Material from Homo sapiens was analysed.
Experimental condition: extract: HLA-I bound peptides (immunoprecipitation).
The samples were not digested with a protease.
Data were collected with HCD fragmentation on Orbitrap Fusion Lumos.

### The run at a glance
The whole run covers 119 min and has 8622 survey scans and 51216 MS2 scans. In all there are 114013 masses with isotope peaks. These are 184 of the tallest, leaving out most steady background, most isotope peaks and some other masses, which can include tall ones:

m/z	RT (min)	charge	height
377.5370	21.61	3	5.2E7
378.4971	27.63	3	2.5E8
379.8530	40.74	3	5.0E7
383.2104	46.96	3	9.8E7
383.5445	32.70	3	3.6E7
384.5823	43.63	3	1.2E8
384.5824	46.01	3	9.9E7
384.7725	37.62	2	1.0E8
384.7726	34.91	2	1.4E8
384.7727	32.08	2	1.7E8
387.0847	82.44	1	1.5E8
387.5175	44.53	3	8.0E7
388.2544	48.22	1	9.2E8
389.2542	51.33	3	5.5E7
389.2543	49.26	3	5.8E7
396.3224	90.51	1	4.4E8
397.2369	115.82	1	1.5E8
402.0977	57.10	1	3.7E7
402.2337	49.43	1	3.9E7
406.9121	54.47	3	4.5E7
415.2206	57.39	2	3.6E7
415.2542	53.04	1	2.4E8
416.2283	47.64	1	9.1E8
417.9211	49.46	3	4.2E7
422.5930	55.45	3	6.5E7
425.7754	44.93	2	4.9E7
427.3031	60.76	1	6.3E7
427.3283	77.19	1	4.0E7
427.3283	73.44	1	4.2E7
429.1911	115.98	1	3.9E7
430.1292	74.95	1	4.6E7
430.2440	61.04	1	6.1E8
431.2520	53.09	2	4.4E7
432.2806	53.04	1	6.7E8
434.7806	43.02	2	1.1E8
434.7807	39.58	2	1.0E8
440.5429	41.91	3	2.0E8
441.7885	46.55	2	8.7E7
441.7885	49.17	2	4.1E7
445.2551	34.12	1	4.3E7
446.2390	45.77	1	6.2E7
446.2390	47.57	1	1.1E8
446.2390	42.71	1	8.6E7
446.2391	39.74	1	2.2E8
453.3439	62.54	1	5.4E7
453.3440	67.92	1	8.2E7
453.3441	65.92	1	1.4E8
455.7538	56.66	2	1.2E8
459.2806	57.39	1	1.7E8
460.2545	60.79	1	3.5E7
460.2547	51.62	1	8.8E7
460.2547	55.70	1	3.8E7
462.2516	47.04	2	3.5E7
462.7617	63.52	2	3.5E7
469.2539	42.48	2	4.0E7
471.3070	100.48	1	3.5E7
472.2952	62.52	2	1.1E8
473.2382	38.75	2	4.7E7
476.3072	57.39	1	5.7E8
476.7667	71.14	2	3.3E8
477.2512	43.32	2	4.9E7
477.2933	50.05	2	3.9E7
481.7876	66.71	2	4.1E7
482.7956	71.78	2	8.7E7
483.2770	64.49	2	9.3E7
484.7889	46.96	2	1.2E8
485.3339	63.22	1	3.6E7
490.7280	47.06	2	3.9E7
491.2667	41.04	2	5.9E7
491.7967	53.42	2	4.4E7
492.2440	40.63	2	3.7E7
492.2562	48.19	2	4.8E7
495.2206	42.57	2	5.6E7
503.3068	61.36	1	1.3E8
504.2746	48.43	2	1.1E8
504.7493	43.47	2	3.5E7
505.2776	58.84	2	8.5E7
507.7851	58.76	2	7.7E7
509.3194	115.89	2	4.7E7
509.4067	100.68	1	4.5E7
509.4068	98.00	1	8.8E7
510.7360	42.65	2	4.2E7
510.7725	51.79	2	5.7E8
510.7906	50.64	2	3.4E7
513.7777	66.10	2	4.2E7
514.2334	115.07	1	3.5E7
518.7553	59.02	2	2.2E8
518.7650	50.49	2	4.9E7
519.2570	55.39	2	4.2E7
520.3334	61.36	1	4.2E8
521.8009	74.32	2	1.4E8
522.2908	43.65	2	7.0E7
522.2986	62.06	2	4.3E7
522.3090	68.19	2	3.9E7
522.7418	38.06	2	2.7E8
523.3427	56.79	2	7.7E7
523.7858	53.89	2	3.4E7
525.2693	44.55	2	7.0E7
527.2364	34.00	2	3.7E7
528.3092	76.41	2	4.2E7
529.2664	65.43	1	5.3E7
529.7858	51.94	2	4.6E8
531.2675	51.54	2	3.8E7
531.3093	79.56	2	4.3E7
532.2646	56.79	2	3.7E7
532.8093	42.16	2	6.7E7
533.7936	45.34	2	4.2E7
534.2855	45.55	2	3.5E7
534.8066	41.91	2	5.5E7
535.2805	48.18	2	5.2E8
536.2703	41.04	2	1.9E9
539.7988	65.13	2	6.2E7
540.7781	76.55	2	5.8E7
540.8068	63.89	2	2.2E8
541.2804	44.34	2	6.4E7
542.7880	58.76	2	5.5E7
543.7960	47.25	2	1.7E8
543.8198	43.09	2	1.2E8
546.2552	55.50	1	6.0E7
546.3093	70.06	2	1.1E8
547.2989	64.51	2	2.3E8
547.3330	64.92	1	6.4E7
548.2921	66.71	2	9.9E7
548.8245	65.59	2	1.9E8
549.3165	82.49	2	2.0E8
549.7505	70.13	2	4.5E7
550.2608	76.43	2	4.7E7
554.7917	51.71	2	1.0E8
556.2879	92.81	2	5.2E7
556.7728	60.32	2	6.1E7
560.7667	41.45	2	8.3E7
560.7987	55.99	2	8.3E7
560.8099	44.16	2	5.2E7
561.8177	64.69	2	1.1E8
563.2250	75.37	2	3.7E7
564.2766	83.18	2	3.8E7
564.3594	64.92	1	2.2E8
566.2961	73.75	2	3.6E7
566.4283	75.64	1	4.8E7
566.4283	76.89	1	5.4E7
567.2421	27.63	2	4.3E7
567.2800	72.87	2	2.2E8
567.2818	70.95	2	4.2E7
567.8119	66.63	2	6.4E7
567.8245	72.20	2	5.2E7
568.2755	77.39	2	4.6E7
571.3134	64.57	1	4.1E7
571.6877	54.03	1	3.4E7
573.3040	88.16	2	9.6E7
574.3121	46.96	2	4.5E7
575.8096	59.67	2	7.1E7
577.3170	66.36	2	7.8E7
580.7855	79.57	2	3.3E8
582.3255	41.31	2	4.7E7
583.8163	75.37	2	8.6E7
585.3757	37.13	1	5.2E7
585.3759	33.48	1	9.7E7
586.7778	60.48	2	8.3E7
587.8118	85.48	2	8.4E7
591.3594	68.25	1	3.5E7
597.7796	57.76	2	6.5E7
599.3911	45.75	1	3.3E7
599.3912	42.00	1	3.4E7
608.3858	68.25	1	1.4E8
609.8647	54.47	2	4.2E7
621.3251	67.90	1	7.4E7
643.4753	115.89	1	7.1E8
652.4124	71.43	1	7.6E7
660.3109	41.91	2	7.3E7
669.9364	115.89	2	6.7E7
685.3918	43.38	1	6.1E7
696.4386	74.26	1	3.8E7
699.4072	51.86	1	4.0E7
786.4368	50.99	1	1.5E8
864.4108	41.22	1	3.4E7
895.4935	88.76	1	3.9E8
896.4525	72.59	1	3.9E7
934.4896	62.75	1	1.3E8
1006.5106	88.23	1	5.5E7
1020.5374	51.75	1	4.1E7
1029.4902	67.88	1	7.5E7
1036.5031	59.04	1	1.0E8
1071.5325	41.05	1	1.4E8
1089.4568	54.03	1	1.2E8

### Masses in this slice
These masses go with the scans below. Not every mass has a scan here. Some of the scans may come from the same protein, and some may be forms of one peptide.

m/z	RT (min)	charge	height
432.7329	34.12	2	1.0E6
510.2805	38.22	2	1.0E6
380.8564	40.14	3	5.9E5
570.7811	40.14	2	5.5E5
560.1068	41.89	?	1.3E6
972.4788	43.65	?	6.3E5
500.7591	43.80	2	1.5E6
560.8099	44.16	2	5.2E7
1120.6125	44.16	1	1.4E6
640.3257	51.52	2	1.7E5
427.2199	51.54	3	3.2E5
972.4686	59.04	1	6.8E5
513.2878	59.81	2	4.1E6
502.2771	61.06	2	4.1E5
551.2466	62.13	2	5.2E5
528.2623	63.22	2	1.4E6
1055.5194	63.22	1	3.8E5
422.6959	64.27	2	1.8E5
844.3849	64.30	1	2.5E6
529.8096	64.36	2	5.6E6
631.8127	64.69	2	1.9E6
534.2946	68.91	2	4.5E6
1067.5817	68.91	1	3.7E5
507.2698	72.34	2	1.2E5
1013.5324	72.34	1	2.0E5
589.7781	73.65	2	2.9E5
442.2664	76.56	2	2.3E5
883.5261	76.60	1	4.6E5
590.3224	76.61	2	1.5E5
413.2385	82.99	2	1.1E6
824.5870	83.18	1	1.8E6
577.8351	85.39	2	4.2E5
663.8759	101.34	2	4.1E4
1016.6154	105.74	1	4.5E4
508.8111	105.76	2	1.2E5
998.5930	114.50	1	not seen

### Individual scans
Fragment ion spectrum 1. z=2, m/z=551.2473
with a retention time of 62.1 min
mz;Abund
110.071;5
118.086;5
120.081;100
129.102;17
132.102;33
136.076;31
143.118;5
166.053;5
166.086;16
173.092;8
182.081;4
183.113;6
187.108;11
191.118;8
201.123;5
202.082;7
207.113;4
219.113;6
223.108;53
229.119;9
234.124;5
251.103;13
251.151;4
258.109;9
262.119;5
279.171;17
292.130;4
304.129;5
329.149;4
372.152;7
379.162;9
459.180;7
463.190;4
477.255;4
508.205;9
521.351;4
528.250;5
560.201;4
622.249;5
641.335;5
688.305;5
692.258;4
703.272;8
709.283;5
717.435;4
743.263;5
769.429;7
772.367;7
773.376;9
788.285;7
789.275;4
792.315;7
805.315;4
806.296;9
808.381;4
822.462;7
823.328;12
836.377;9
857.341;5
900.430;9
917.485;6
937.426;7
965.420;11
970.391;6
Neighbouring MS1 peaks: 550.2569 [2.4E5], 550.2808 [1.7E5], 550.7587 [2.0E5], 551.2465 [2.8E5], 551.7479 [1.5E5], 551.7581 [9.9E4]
Candidates, best first:
1. SYQENSNFL, 99%
Fragment ions:
132.10 → y1
279.17 → y2
251.10 → b2
379.16 → b3
508.21 → b4
622.25 → b5
709.28 → b6
823.33 → b7
970.39 → b8
692.26 → b6-NH3
805.32 → b7-H2O
806.30 → b7-NH3
223.11 → a2
202.08 → internal NS
234.12 → internal NF-CO
258.11 → internal QE
262.12 → internal NF
292.13 → internal YQ
372.15 → internal QEN
459.18 → internal QENS
120.08 → imm. F
136.08 → imm. Y

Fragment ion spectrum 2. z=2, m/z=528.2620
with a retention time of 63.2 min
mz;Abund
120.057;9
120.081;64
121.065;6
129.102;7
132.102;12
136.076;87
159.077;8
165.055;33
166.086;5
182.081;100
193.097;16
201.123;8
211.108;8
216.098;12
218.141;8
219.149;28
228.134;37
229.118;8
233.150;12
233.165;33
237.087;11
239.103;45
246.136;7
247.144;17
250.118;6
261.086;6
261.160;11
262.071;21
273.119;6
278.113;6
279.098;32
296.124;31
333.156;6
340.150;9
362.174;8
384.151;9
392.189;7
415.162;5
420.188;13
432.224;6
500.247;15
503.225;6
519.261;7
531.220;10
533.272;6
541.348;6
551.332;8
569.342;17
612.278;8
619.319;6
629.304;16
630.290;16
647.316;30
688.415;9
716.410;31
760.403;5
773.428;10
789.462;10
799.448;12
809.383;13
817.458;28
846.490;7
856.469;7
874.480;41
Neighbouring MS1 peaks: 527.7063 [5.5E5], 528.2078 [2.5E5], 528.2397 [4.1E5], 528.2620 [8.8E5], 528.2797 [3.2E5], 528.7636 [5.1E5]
Candidates, best first:
1. VQSQGFINY, 99%
Fragment ions:
182.08 → y1
296.12 → y2
228.13 → b2
500.25 → b5
647.32 → b6
760.40 → b7
278.11 → y2-H2O
279.10 → y2-NH3
211.11 → b2-NH3
629.30 → b6-H2O
630.29 → b6-NH3
619.32 → a6
519.26 → p-H2O++
216.10 → internal QS
233.17 → internal FI-CO
261.16 → internal FI
273.12 → internal SQG
333.16 → internal QGF
420.19 → internal SQGF
432.22 → internal GFIN
120.08 → imm. F
136.08 → imm. Y
Another precursor seems to contribute: EVRAIFTGY (2+, m/z 528.28): b2 229.12, y2 239.10, y3 340.15, b5 569.34, b6 716.41, b7 817.46, b8 874.48

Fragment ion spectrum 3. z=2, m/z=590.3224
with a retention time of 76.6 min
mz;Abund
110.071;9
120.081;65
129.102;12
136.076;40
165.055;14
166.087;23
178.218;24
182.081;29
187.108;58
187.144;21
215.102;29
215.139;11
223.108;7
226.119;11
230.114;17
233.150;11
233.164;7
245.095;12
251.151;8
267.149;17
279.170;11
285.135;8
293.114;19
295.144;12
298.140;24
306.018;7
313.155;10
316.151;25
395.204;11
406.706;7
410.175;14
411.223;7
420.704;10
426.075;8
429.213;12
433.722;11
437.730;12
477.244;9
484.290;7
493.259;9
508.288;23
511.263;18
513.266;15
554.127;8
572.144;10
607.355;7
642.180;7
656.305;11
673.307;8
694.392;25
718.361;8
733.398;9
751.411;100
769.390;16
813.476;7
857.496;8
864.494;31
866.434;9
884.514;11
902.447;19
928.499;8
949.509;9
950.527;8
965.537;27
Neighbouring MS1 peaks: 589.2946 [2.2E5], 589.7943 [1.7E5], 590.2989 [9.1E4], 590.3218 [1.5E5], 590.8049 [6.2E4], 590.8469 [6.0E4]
Candidates, best first:
1. DVTLGSVLGRY, 99%
Fragment ions:
182.08 → y1
395.20 → y3
508.29 → y4
607.36 → y5
694.39 → y6
751.41 → y7
864.49 → y8
965.54 → y9
215.10 → b2
316.15 → b3
733.40 → y7-H2O
298.14 → b3-H2O
411.22 → b4-H2O
187.11 → a2
187.14 → internal TL-CO
215.14 → internal TL
136.08 → imm. Y

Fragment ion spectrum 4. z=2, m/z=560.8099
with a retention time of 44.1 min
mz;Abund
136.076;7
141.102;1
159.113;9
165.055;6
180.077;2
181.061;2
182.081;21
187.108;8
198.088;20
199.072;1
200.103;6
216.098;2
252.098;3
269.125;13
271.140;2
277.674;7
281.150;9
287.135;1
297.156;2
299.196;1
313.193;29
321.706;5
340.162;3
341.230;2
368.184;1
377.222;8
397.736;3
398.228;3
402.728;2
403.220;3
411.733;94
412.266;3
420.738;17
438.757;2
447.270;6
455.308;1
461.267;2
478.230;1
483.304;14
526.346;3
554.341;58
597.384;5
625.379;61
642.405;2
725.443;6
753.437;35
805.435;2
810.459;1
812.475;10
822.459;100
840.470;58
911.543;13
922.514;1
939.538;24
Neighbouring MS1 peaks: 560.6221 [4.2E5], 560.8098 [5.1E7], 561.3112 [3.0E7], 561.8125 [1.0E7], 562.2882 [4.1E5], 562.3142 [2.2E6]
Candidates, best first:
1. LRNQLQSVY, 99%
Fragment ions:
182.08 → y1
281.15 → y2
368.18 → y3
625.38 → b5
313.19 → b5++
753.44 → b6
377.22 → b6++
840.47 → b7
420.74 → b7++
939.54 → b8
478.23 → y4-H2O
822.46 → b7-H2O
411.73 → b7-H2O++
922.51 → b8-NH3
461.27 → b8-H2O++
597.38 → a5
725.44 → a6
812.48 → a7
911.54 → a8
159.11 → internal SV-CO
187.11 → internal SV
198.09 → internal QS-H2O
216.10 → internal QS
136.08 → imm. Y

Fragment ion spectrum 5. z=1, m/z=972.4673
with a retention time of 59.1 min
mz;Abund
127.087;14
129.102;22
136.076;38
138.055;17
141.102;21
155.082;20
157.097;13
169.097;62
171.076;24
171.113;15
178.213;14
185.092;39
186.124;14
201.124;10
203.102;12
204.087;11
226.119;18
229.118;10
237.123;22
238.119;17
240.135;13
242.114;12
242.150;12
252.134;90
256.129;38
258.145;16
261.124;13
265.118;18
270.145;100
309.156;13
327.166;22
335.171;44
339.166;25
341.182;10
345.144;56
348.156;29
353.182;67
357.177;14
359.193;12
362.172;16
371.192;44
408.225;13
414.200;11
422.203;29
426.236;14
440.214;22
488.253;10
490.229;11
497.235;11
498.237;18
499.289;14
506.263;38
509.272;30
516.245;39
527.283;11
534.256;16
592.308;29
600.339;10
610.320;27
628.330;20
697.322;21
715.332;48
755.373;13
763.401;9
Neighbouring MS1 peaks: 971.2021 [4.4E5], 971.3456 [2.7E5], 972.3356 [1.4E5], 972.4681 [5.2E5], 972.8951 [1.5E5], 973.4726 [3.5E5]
Candidates, best first:
1. GLSPATTYY, 99%
Fragment ions:
345.14 → y2
715.33 → y6
171.11 → b2
258.15 → b3
426.24 → b5
527.28 → b6
628.33 → b7
697.32 → y6-H2O
408.23 → b5-H2O
509.27 → b6-H2O
610.32 → b7-H2O
499.29 → a6
600.34 → a7
136.08 → imm. Y

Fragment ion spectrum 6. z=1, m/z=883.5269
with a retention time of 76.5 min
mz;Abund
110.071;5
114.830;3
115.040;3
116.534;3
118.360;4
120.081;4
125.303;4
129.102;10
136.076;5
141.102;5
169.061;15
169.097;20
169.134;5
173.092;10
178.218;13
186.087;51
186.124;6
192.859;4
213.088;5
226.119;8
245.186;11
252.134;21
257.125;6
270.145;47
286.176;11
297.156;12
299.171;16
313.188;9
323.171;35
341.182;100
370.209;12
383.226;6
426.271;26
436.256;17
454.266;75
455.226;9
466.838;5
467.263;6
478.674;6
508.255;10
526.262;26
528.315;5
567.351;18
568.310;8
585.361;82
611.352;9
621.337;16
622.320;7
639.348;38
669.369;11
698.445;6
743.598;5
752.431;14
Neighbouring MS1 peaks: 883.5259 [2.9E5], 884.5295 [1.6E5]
Candidates, best first:
1. GQIPATALL, 99%
Fragment ions:
245.19 → y2
585.36 → y6
698.45 → y7
186.09 → b2
299.17 → b3
467.26 → b5
568.31 → b6
639.35 → b7
752.43 → b8
567.35 → y6-H2O
621.34 → b7-H2O
622.32 → b7-NH3
611.35 → a7
252.13 → internal PAT-H2O
270.15 → internal PAT
286.18 → internal TAL
341.18 → internal PATA
454.27 → internal PATAL

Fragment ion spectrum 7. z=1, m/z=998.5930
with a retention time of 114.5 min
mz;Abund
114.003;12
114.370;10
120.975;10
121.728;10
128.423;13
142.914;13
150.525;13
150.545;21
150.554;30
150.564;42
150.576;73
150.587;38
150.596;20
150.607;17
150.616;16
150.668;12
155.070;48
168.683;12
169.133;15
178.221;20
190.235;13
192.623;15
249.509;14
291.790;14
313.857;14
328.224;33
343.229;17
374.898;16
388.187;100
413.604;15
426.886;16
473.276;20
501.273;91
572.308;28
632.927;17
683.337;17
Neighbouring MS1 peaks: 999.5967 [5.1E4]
Candidates, best first:
1. [-17.0265]-QYILAVPVL, 98%
Fragment ions:
328.22 → y3
388.19 → b3
501.27 → b4
572.31 → b5
473.28 → a4

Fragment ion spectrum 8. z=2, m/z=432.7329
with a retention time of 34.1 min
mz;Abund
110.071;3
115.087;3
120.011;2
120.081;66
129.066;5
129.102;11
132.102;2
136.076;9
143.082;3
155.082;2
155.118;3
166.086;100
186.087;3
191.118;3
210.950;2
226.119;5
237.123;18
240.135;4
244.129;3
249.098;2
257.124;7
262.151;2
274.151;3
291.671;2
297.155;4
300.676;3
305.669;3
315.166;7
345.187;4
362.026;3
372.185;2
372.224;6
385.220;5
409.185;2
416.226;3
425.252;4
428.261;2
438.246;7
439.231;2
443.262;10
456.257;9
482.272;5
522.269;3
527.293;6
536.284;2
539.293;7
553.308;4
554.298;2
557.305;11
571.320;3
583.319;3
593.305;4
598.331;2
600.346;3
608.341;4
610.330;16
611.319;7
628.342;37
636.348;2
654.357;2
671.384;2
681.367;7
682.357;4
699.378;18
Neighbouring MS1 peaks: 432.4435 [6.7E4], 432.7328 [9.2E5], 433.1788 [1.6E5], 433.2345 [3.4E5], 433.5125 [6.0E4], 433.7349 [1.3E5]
Candidates, best first:
1. AGQKATAAF, 95%
Fragment ions:
166.09 → y1
237.12 → y2
608.34 → y6
129.07 → b2
257.12 → b3
385.22 → b4
456.26 → b5
557.31 → b6
628.34 → b7
699.38 → b8
438.25 → b5-H2O
439.23 → b5-NH3
539.29 → b6-H2O
610.33 → b7-H2O
611.32 → b7-NH3
305.67 → b7-H2O++
681.37 → b8-H2O
682.36 → b8-NH3
428.26 → a5
600.35 → a7
671.38 → a8
115.09 → internal AA-CO
143.08 → internal AA
186.09 → internal GQ
226.12 → internal ATA-H2O
244.13 → internal ATA
315.17 → internal ATAA
372.22 → internal KATA
120.08 → imm. F

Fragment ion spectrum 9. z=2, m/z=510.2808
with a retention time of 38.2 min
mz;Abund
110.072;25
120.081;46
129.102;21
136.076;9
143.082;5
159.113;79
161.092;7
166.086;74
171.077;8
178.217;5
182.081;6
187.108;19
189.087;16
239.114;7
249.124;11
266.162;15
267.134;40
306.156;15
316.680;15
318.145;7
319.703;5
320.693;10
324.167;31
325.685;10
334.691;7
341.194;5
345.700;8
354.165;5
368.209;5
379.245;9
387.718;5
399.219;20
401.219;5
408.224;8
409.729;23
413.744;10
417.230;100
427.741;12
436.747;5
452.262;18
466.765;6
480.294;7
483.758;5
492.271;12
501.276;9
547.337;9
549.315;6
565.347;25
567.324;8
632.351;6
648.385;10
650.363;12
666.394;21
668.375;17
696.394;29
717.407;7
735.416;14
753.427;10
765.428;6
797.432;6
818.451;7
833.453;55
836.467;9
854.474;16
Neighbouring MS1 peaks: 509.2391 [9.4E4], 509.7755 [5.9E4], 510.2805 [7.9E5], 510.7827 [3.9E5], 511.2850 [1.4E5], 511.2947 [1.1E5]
Candidates, best first:
1. SVHKITSTF, 99%
Fragment ions:
166.09 → y1
267.13 → y2
354.17 → y3
696.39 → y6
833.45 → y7
417.23 → y7++
466.77 → y8++
187.11 → b2
324.17 → b3
452.26 → b4
565.35 → b5
666.39 → b6
753.43 → b7
854.47 → b8
427.74 → b8++
249.12 → y2-H2O
408.22 → y7-H2O++
306.16 → b3-H2O
547.34 → b5-H2O
648.39 → b6-H2O
735.42 → b7-H2O
368.21 → b7-H2O++
836.47 → b8-H2O
159.11 → a2
501.28 → p-H2O++
161.09 → internal TS-CO
171.08 → internal TS-H2O
189.09 → internal TS
266.16 → internal HK
379.25 → internal HKI
480.29 → internal HKIT
110.07 → imm. H
120.08 → imm. F

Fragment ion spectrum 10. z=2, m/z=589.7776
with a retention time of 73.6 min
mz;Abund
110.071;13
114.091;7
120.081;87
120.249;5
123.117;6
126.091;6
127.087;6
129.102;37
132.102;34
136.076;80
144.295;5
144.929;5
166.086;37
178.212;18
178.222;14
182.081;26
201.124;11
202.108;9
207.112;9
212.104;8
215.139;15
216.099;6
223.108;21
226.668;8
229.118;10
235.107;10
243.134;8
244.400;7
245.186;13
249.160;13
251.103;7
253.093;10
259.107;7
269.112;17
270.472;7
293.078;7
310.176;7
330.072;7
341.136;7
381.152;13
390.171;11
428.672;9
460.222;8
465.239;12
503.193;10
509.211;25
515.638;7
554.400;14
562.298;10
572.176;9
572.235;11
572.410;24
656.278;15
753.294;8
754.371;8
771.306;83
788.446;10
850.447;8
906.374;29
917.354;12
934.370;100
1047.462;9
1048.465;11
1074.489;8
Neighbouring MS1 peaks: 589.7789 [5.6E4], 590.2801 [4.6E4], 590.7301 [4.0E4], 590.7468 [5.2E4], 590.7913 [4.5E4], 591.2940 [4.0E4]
Candidates, best first:
1. DHQQFDYII, 99%
Fragment ions:
132.10 → y1
245.19 → y2
253.09 → b2
381.15 → b3
509.21 → b4
656.28 → b5
771.31 → b6
934.37 → b7
1047.46 → b8
114.09 → y1-H2O
753.29 → b6-H2O
906.37 → a7
110.07 → imm. H
120.08 → imm. F
136.08 → imm. Y
1048.47 → b8 iso1

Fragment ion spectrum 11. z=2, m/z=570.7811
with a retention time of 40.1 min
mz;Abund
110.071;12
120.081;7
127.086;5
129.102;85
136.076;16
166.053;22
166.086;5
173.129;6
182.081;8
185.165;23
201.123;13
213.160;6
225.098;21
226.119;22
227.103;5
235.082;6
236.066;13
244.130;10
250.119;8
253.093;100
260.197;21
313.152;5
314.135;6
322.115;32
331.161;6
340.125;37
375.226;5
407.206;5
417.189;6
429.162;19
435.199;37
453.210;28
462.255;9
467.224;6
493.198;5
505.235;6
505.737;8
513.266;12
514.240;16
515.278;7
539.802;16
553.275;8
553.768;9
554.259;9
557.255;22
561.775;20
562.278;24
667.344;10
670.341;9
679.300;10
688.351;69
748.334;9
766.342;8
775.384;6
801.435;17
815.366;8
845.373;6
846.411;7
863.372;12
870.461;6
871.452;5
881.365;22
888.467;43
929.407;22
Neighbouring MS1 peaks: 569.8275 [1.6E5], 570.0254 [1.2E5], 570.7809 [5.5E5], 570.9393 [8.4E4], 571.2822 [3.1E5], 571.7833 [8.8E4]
Candidates, best first:
1. DHSLPESDKI, 99%
Fragment ions:
260.20 → y2
375.23 → y3
462.26 → y4
688.35 → y6
801.44 → y7
888.47 → y8
513.27 → y9++
253.09 → b2
340.13 → b3
453.21 → b4
679.30 → b6
766.34 → b7
881.37 → b8
505.24 → b9++
670.34 → y6-H2O
870.46 → y8-H2O
235.08 → b2-H2O
322.12 → b3-H2O
435.20 → b4-H2O
225.10 → a2
561.78 → p-H2O++
173.13 → internal SL-CO
201.12 → internal SL
227.10 → internal PE
244.13 → internal DK
313.15 → internal SDK-H2O
314.14 → internal PES
331.16 → internal SDK
429.16 → internal PESD
557.26 → internal PESDK
110.07 → imm. H
562.28 → p-H2O++ iso1

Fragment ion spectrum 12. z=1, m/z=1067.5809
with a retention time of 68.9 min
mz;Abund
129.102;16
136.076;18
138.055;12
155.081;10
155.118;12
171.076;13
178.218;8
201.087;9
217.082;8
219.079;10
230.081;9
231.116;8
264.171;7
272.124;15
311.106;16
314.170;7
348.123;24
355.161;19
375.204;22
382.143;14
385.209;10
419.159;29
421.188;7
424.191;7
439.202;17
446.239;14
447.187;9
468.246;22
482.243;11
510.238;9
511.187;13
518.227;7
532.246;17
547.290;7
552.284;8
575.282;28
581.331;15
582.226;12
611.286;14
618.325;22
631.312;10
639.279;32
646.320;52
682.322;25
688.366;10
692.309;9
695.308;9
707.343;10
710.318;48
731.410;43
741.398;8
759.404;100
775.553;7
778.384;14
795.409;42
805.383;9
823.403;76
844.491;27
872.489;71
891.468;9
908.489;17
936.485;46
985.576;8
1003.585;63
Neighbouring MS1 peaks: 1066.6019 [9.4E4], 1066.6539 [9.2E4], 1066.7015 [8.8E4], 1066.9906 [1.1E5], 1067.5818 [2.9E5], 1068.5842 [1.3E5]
Candidates, best first:
1. KYM[+15.9949]AEALLL, 99%
Fragment ions:
439.20 → b3
510.24 → b4
639.28 → b5
710.32 → b6
823.40 → b7
936.49 → b8
375.20 → b3-CH4SO
446.24 → b4-CH4SO
575.28 → b5-CH4SO
646.32 → b6-CH4SO
692.31 → b6-H2O
759.40 → b7-CH4SO
872.49 → b8-CH4SO
264.17 → a2
482.24 → a4
611.29 → a5
682.32 → a6
795.41 → a7
908.49 → a8
1003.59 → p-CH4SO
272.12 → internal AEA
314.17 → internal EAL
348.12 → internal M[+15.9949]AE
382.14 → internal YM[+15.9949]A
385.21 → internal AEAL
419.16 → internal M[+15.9949]AEA
511.19 → internal YM[+15.9949]AE
136.08 → imm. Y

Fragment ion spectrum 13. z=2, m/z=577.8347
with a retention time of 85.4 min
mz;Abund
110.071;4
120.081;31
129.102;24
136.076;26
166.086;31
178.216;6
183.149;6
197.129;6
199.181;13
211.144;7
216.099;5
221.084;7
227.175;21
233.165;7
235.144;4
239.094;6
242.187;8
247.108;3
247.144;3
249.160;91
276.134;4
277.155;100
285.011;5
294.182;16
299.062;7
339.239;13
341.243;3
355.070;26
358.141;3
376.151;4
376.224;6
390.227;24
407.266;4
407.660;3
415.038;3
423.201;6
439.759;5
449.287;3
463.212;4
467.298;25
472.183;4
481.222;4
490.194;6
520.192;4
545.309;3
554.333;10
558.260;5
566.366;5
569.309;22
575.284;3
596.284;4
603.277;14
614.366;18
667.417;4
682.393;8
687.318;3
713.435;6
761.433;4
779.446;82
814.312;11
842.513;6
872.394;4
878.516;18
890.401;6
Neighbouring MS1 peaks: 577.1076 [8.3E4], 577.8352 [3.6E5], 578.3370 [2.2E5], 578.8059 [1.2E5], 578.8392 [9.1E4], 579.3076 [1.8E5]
Candidates, best first:
1. IYVPIKQFF, 99%
Fragment ions:
166.09 → y1
569.31 → y4
682.39 → y5
779.45 → y6
390.23 → y6++
878.52 → y7
439.76 → y7++
277.16 → b2
376.22 → b3
842.51 → b7
423.20 → y3-H2O
249.16 → a2
183.15 → internal PI-CO
197.13 → internal VP
211.14 → internal PI
242.19 → internal IK
276.13 → internal QF
339.24 → internal PIK
467.30 → internal PIKQ
614.37 → internal PIKQF
120.08 → imm. F
136.08 → imm. Y

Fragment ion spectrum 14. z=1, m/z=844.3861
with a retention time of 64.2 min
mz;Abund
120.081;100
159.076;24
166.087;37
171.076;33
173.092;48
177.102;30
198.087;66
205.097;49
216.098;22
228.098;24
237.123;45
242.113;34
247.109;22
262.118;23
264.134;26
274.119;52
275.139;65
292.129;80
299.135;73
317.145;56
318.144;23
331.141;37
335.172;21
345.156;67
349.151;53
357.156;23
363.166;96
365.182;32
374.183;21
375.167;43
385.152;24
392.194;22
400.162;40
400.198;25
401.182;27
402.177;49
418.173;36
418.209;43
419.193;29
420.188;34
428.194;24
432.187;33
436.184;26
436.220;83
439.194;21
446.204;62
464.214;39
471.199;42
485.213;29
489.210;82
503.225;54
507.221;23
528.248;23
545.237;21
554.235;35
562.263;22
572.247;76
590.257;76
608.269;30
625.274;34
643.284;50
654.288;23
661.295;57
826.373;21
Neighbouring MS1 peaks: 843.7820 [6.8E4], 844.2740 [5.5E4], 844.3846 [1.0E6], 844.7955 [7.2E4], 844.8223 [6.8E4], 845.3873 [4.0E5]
Candidates, best first:
1. ATSGFGSAF, 99%
Fragment ions:
166.09 → y1
237.12 → y2
528.25 → y5
173.09 → b2
317.15 → b4
464.21 → b5
608.27 → b7
363.17 → y4-H2O
654.29 → y7-H2O
299.14 → b4-H2O
446.20 → b5-H2O
503.23 → b6-H2O
590.26 → b7-H2O
661.30 → b8-H2O
436.22 → a5
826.37 → p-H2O
198.09 → internal GSA-H2O
216.10 → internal GSA
262.12 → internal GFG
274.12 → internal SGF-H2O
292.13 → internal SGF
349.15 → internal SGFG
120.08 → imm. F

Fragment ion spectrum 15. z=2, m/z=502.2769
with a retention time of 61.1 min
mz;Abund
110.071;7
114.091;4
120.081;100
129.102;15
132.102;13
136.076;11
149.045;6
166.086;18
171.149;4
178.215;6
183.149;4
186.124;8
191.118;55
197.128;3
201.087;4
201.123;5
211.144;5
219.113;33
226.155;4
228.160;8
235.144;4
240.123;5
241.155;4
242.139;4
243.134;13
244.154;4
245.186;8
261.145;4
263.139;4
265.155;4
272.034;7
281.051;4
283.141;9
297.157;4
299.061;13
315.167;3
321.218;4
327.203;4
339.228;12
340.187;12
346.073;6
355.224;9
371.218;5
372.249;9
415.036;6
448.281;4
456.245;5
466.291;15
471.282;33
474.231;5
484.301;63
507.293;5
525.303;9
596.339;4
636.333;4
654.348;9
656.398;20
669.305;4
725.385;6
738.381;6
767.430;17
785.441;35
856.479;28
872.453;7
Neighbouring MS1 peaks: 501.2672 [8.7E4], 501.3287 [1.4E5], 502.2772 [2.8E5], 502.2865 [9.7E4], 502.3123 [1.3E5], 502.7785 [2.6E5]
Candidates, best first:
1. FAEGKPLEL, 99%
Fragment ions:
132.10 → y1
261.15 → y2
471.28 → y4
656.40 → y6
785.44 → y7
856.48 → y8
219.11 → b2
872.45 → b8
114.09 → y1-H2O
243.13 → y2-H2O
767.43 → y7-H2O
191.12 → a2
183.15 → internal PL-CO
186.12 → internal GK
201.09 → internal AE
211.14 → internal PL
226.16 → internal KP
297.16 → internal EGK-H2O
315.17 → internal EGK
340.19 → internal PLE
120.08 → imm. F

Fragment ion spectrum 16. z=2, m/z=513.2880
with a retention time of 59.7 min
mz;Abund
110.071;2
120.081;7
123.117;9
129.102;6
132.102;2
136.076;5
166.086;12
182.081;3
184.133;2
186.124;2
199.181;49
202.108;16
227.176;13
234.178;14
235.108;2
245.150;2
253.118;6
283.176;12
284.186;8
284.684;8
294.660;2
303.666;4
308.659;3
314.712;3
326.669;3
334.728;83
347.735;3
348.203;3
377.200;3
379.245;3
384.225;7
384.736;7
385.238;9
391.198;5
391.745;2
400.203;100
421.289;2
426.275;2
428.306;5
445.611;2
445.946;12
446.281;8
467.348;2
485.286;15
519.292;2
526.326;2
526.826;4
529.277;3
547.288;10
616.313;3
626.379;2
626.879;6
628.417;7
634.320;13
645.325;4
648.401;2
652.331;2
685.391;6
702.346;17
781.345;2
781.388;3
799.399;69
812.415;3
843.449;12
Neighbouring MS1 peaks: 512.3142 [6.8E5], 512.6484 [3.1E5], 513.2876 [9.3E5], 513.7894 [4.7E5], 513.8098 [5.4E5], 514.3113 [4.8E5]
Candidates, best first:
1. LLPGKTYSF, 99%
Fragment ions:
166.09 → y1
253.12 → y2
645.33 → y5
702.35 → y6
799.40 → y7
400.20 → y7++
227.18 → b2
235.11 → y2-H2O
781.39 → y7-H2O
391.20 → y7-H2O++
199.18 → a2
186.12 → internal GK
283.18 → internal PGK
384.23 → internal PGKT
547.29 → internal PGKTY
634.32 → internal PGKTYS
120.08 → imm. F
136.08 → imm. Y

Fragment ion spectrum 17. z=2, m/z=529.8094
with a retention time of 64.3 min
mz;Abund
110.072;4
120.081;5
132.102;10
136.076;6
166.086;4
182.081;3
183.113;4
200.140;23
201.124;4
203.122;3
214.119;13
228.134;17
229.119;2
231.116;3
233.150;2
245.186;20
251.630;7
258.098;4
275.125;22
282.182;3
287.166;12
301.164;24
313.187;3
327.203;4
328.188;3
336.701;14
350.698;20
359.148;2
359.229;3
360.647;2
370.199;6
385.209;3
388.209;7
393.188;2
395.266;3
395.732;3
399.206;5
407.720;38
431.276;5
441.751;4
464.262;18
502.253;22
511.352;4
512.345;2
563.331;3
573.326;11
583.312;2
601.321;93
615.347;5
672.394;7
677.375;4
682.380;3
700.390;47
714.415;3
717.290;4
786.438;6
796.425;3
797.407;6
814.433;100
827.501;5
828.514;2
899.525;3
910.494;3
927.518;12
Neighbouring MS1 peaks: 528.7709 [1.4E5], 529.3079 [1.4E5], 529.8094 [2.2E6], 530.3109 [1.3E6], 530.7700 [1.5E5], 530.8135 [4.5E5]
Candidates, best first:
1. HHLNVVNLL, 99%
Fragment ions:
132.10 → y1
245.19 → y2
359.23 → y3
275.13 → b2
388.21 → b3
502.25 → b4
251.63 → b4++
601.32 → b5
301.16 → b5++
700.39 → b6
350.70 → b6++
814.43 → b7
407.72 → b7++
927.52 → b8
464.26 → b8++
370.20 → b3-H2O
583.31 → b5-H2O
682.38 → b6-H2O
796.43 → b7-H2O
797.41 → b7-NH3
399.21 → b7-NH3++
910.49 → b8-NH3
573.33 → a5
672.39 → a6
786.44 → a7
899.53 → a8
200.14 → internal LN-CO
214.12 → internal NV
228.13 → internal LN
313.19 → internal NVV
327.20 → internal LNV
110.07 → imm. H

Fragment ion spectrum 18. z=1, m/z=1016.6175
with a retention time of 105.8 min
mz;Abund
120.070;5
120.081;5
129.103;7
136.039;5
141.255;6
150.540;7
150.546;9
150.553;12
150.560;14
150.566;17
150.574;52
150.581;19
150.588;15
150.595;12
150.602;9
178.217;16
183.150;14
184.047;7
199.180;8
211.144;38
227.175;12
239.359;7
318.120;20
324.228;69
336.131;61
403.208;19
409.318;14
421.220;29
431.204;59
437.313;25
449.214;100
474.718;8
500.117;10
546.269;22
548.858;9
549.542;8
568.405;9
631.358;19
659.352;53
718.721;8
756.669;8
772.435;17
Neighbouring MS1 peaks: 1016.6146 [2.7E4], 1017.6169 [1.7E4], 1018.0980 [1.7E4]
Candidates, best first:
1. [-17.0265]-QHSLPLLLI, 99%
Fragment ions:
568.41 → y5
336.13 → b3
449.21 → b4
546.27 → b5
659.35 → b6
772.44 → b7
227.18 → y2-H2O
431.20 → b4-H2O
421.22 → a4
631.36 → a6
324.23 → internal LPL
437.31 → internal LPLL

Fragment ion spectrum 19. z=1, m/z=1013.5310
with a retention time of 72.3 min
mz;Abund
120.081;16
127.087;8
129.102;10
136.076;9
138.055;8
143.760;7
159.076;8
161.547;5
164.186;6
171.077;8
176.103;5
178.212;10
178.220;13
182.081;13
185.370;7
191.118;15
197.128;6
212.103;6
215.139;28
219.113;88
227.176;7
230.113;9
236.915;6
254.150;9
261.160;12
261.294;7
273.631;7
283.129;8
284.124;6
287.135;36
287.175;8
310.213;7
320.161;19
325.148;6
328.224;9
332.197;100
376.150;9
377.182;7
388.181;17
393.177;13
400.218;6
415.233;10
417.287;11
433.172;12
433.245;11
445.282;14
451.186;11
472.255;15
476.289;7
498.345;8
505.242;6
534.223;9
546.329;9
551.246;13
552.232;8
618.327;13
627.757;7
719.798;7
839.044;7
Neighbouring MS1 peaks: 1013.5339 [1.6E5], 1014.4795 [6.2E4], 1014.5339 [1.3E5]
Candidates, best first:
1. AFIITGQTY, 99%
Fragment ions:
182.08 → y1
283.13 → y2
219.11 → b2
332.20 → b3
445.28 → b4
546.33 → b5
393.18 → y3-H2O
451.19 → y4-NH3
551.25 → y5-H2O
552.23 → y5-NH3
191.12 → a2
417.29 → a4
287.14 → internal TGQ
310.21 → internal IIT-H2O
328.22 → internal IIT
388.18 → internal TGQT
400.22 → internal ITGQ
120.08 → imm. F
136.08 → imm. Y

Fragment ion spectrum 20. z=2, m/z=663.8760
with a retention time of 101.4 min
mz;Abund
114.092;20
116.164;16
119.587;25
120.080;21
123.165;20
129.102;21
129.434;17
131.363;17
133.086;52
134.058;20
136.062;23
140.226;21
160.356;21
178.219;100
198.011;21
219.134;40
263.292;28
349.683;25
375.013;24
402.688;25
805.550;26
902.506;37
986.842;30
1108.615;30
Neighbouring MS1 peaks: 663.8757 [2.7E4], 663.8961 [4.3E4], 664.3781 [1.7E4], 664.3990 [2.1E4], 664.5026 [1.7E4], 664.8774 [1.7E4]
Candidates, best first: no confident match

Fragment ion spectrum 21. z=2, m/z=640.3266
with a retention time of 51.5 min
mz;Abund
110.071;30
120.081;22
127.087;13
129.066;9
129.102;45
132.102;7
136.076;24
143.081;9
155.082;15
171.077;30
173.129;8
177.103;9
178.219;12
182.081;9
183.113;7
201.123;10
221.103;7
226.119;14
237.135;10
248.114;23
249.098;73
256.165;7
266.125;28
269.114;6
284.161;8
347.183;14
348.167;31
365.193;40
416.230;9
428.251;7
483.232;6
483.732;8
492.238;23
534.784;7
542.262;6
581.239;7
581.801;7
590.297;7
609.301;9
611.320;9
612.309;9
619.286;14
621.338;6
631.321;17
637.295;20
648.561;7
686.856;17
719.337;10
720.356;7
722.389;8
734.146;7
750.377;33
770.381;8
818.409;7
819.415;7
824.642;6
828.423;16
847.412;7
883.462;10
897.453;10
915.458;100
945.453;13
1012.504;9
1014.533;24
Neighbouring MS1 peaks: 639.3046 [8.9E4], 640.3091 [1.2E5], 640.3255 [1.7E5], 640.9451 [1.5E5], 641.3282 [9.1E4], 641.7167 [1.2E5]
Candidates, best first:
1. QHVPVESSHLF, 99%
Fragment ions:
416.23 → y3
590.30 → y5
719.34 → y6
818.41 → y7
915.46 → y8
1014.53 → y9
266.13 → b2
365.19 → b3
897.45 → y8-H2O
248.11 → b2-H2O
249.10 → b2-NH3
347.18 → b3-H2O
348.17 → b3-NH3
492.24 → b9-H2O++
631.32 → p-H2O++
237.14 → internal HV
637.30 → internal PVESSH
110.07 → imm. H
120.08 → imm. F
819.42 → y7 iso1

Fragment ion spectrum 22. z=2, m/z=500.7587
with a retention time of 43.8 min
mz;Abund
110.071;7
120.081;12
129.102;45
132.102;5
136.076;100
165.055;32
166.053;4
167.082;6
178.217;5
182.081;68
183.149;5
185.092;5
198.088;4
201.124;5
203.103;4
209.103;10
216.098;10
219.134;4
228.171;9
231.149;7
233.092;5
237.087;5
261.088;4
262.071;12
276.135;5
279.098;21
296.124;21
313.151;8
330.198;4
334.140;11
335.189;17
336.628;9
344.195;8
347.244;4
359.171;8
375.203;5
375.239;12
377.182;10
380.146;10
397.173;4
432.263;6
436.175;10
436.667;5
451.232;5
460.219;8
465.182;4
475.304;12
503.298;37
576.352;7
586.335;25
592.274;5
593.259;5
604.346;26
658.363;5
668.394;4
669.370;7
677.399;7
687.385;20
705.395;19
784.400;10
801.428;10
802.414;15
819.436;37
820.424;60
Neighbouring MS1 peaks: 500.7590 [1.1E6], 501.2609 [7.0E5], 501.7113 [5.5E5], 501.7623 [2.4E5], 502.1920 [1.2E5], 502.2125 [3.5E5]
Candidates, best first:
1. KVFGATTNY, 99%
Fragment ions:
182.08 → y1
296.12 → y2
397.17 → y3
228.17 → b2
375.24 → b3
432.26 → b4
503.30 → b5
604.35 → b6
705.40 → b7
819.44 → b8
279.10 → y2-NH3
380.15 → y3-NH3
586.34 → b6-H2O
687.39 → b7-H2O
344.20 → b7-H2O++
801.43 → b8-H2O
802.41 → b8-NH3
347.24 → a3
475.30 → a5
576.35 → a6
677.40 → a7
185.09 → internal TT-H2O
198.09 → internal TN-H2O
203.10 → internal TT
216.10 → internal TN
276.14 → internal FGA
375.20 → internal VFGA
377.18 → internal FGAT
120.08 → imm. F
136.08 → imm. Y

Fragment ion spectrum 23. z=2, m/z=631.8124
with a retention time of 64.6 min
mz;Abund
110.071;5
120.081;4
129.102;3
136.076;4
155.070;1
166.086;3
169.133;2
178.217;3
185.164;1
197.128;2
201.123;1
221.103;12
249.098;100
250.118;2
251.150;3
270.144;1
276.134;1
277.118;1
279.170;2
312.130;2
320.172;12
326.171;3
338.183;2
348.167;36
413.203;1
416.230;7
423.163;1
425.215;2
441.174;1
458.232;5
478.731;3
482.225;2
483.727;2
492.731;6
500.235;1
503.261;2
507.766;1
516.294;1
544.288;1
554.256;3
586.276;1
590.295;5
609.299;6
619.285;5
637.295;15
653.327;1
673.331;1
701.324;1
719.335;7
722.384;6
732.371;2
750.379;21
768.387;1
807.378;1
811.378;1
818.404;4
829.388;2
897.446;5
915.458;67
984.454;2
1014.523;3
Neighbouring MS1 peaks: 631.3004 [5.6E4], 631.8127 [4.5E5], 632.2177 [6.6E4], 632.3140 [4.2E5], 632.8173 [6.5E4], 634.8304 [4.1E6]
Against scan 21, this peptide measures about 17.03 Da lighter. Shared peaks include scan 21's y3, y5, y6, y7, y8 and y9. Moved by the same mass: scan 21's b2 to 249.10, b3 to 348.17.
Candidates, best first:
1. [-17.0265]-QHVPVESSHLF, 99%
Fragment ions:
166.09 → y1
279.17 → y2
416.23 → y3
503.26 → y4
590.30 → y5
719.34 → y6
818.40 → y7
915.46 → y8
458.23 → y8++
1014.52 → y9
507.77 → y9++
249.10 → b2
348.17 → b3
544.29 → b5
673.33 → b6
984.45 → b9
492.73 → b9++
701.32 → y6-H2O
897.45 → y8-H2O
829.39 → b8-H2O
483.73 → b9-H2O++
221.10 → a2
320.17 → a3
516.29 → a5
169.13 → internal VP-CO
197.13 → internal VP
251.15 → internal HL
312.13 → internal SSH
326.17 → internal PVE
338.18 → internal SHL
413.20 → internal PVES
425.22 → internal SSHL
441.17 → internal ESSH
500.24 → internal PVESS
637.30 → internal PVESSH
110.07 → imm. H
120.08 → imm. F

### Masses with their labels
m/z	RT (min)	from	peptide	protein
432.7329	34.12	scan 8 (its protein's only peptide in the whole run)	AGQKATAAF	TPD52L1 (rests on one peptide)
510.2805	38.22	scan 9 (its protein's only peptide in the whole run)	SVHKITSTF	LAMC2 (rests on one peptide)
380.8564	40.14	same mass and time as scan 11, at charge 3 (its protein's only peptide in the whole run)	DHSLPESDKI	TSPYL1 (rests on one peptide)
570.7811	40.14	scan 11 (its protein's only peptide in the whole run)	DHSLPESDKI	TSPYL1 (rests on one peptide)
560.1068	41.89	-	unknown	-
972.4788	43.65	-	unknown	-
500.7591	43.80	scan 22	KVFGATTNY	ZBED1
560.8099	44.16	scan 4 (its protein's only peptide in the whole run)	LRNQLQSVY	PCGF1 (rests on one peptide)
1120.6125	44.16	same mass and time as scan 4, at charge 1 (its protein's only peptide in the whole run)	LRNQLQSVY	PCGF1 (rests on one peptide)
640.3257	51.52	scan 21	QHVPVESSHLF	AADAC
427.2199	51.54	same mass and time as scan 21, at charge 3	QHVPVESSHLF	AADAC
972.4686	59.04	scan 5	GLSPATTYY	FNDC3A
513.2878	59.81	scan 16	LLPGKTYSF	FNDC3A
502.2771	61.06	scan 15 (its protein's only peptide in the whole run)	FAEGKPLEL	CD101 (rests on one peptide)
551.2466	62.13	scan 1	SYQENSNFL	AADAC
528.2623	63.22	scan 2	VQSQGFINY	SEC31A
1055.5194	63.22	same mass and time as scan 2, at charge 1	VQSQGFINY	SEC31A
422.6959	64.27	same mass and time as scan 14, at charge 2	ATSGFGSAF	SARAF
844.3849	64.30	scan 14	ATSGFGSAF	SARAF
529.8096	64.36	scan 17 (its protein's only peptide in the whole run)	HHLNVVNLL	KDR (or a close relative) (rests on one peptide)
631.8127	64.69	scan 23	[-17.0265]-QHVPVESSHLF	AADAC
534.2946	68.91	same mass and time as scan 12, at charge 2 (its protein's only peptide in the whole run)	KYM[+15.9949]AEALLL	TOMM70 (rests on one peptide)
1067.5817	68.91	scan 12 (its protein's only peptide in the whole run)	KYM[+15.9949]AEALLL	TOMM70 (rests on one peptide)
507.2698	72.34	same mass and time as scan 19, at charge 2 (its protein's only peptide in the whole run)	AFIITGQTY	ADSL (rests on one peptide)
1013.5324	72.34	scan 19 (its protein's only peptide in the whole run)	AFIITGQTY	ADSL (rests on one peptide)
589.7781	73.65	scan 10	DHQQFDYII	SBF2
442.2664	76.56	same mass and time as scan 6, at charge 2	GQIPATALL	U2AF2
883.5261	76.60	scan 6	GQIPATALL	U2AF2
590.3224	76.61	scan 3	DVTLGSVLGRY	ACOX1
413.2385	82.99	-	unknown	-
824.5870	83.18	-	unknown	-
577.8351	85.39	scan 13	IYVPIKQFF	PIEZO2
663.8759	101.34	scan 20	unknown	-
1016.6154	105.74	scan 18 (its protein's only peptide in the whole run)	[-17.0265]-QHSLPLLLI	MRM3 (rests on one peptide)
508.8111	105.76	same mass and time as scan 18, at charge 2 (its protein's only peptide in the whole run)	[-17.0265]-QHSLPLLLI	MRM3 (rests on one peptide)
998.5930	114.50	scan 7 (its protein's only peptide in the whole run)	[-17.0265]-QYILAVPVL	TMEM67 (rests on one peptide)

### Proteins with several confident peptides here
- Scans 1, 21 and 23: 2 peptides of Arylacetamide deacetylase (AADAC, P22760). These scans cover residues 231-239 and 268-278 of its 399 residues.
- Scans 5 and 16: 2 peptides of Fibronectin type-III domain-containing protein 3A (FNDC3A, Q9Y2H6). These scans cover residues 725-733 and 818-826 of its 1198 residues.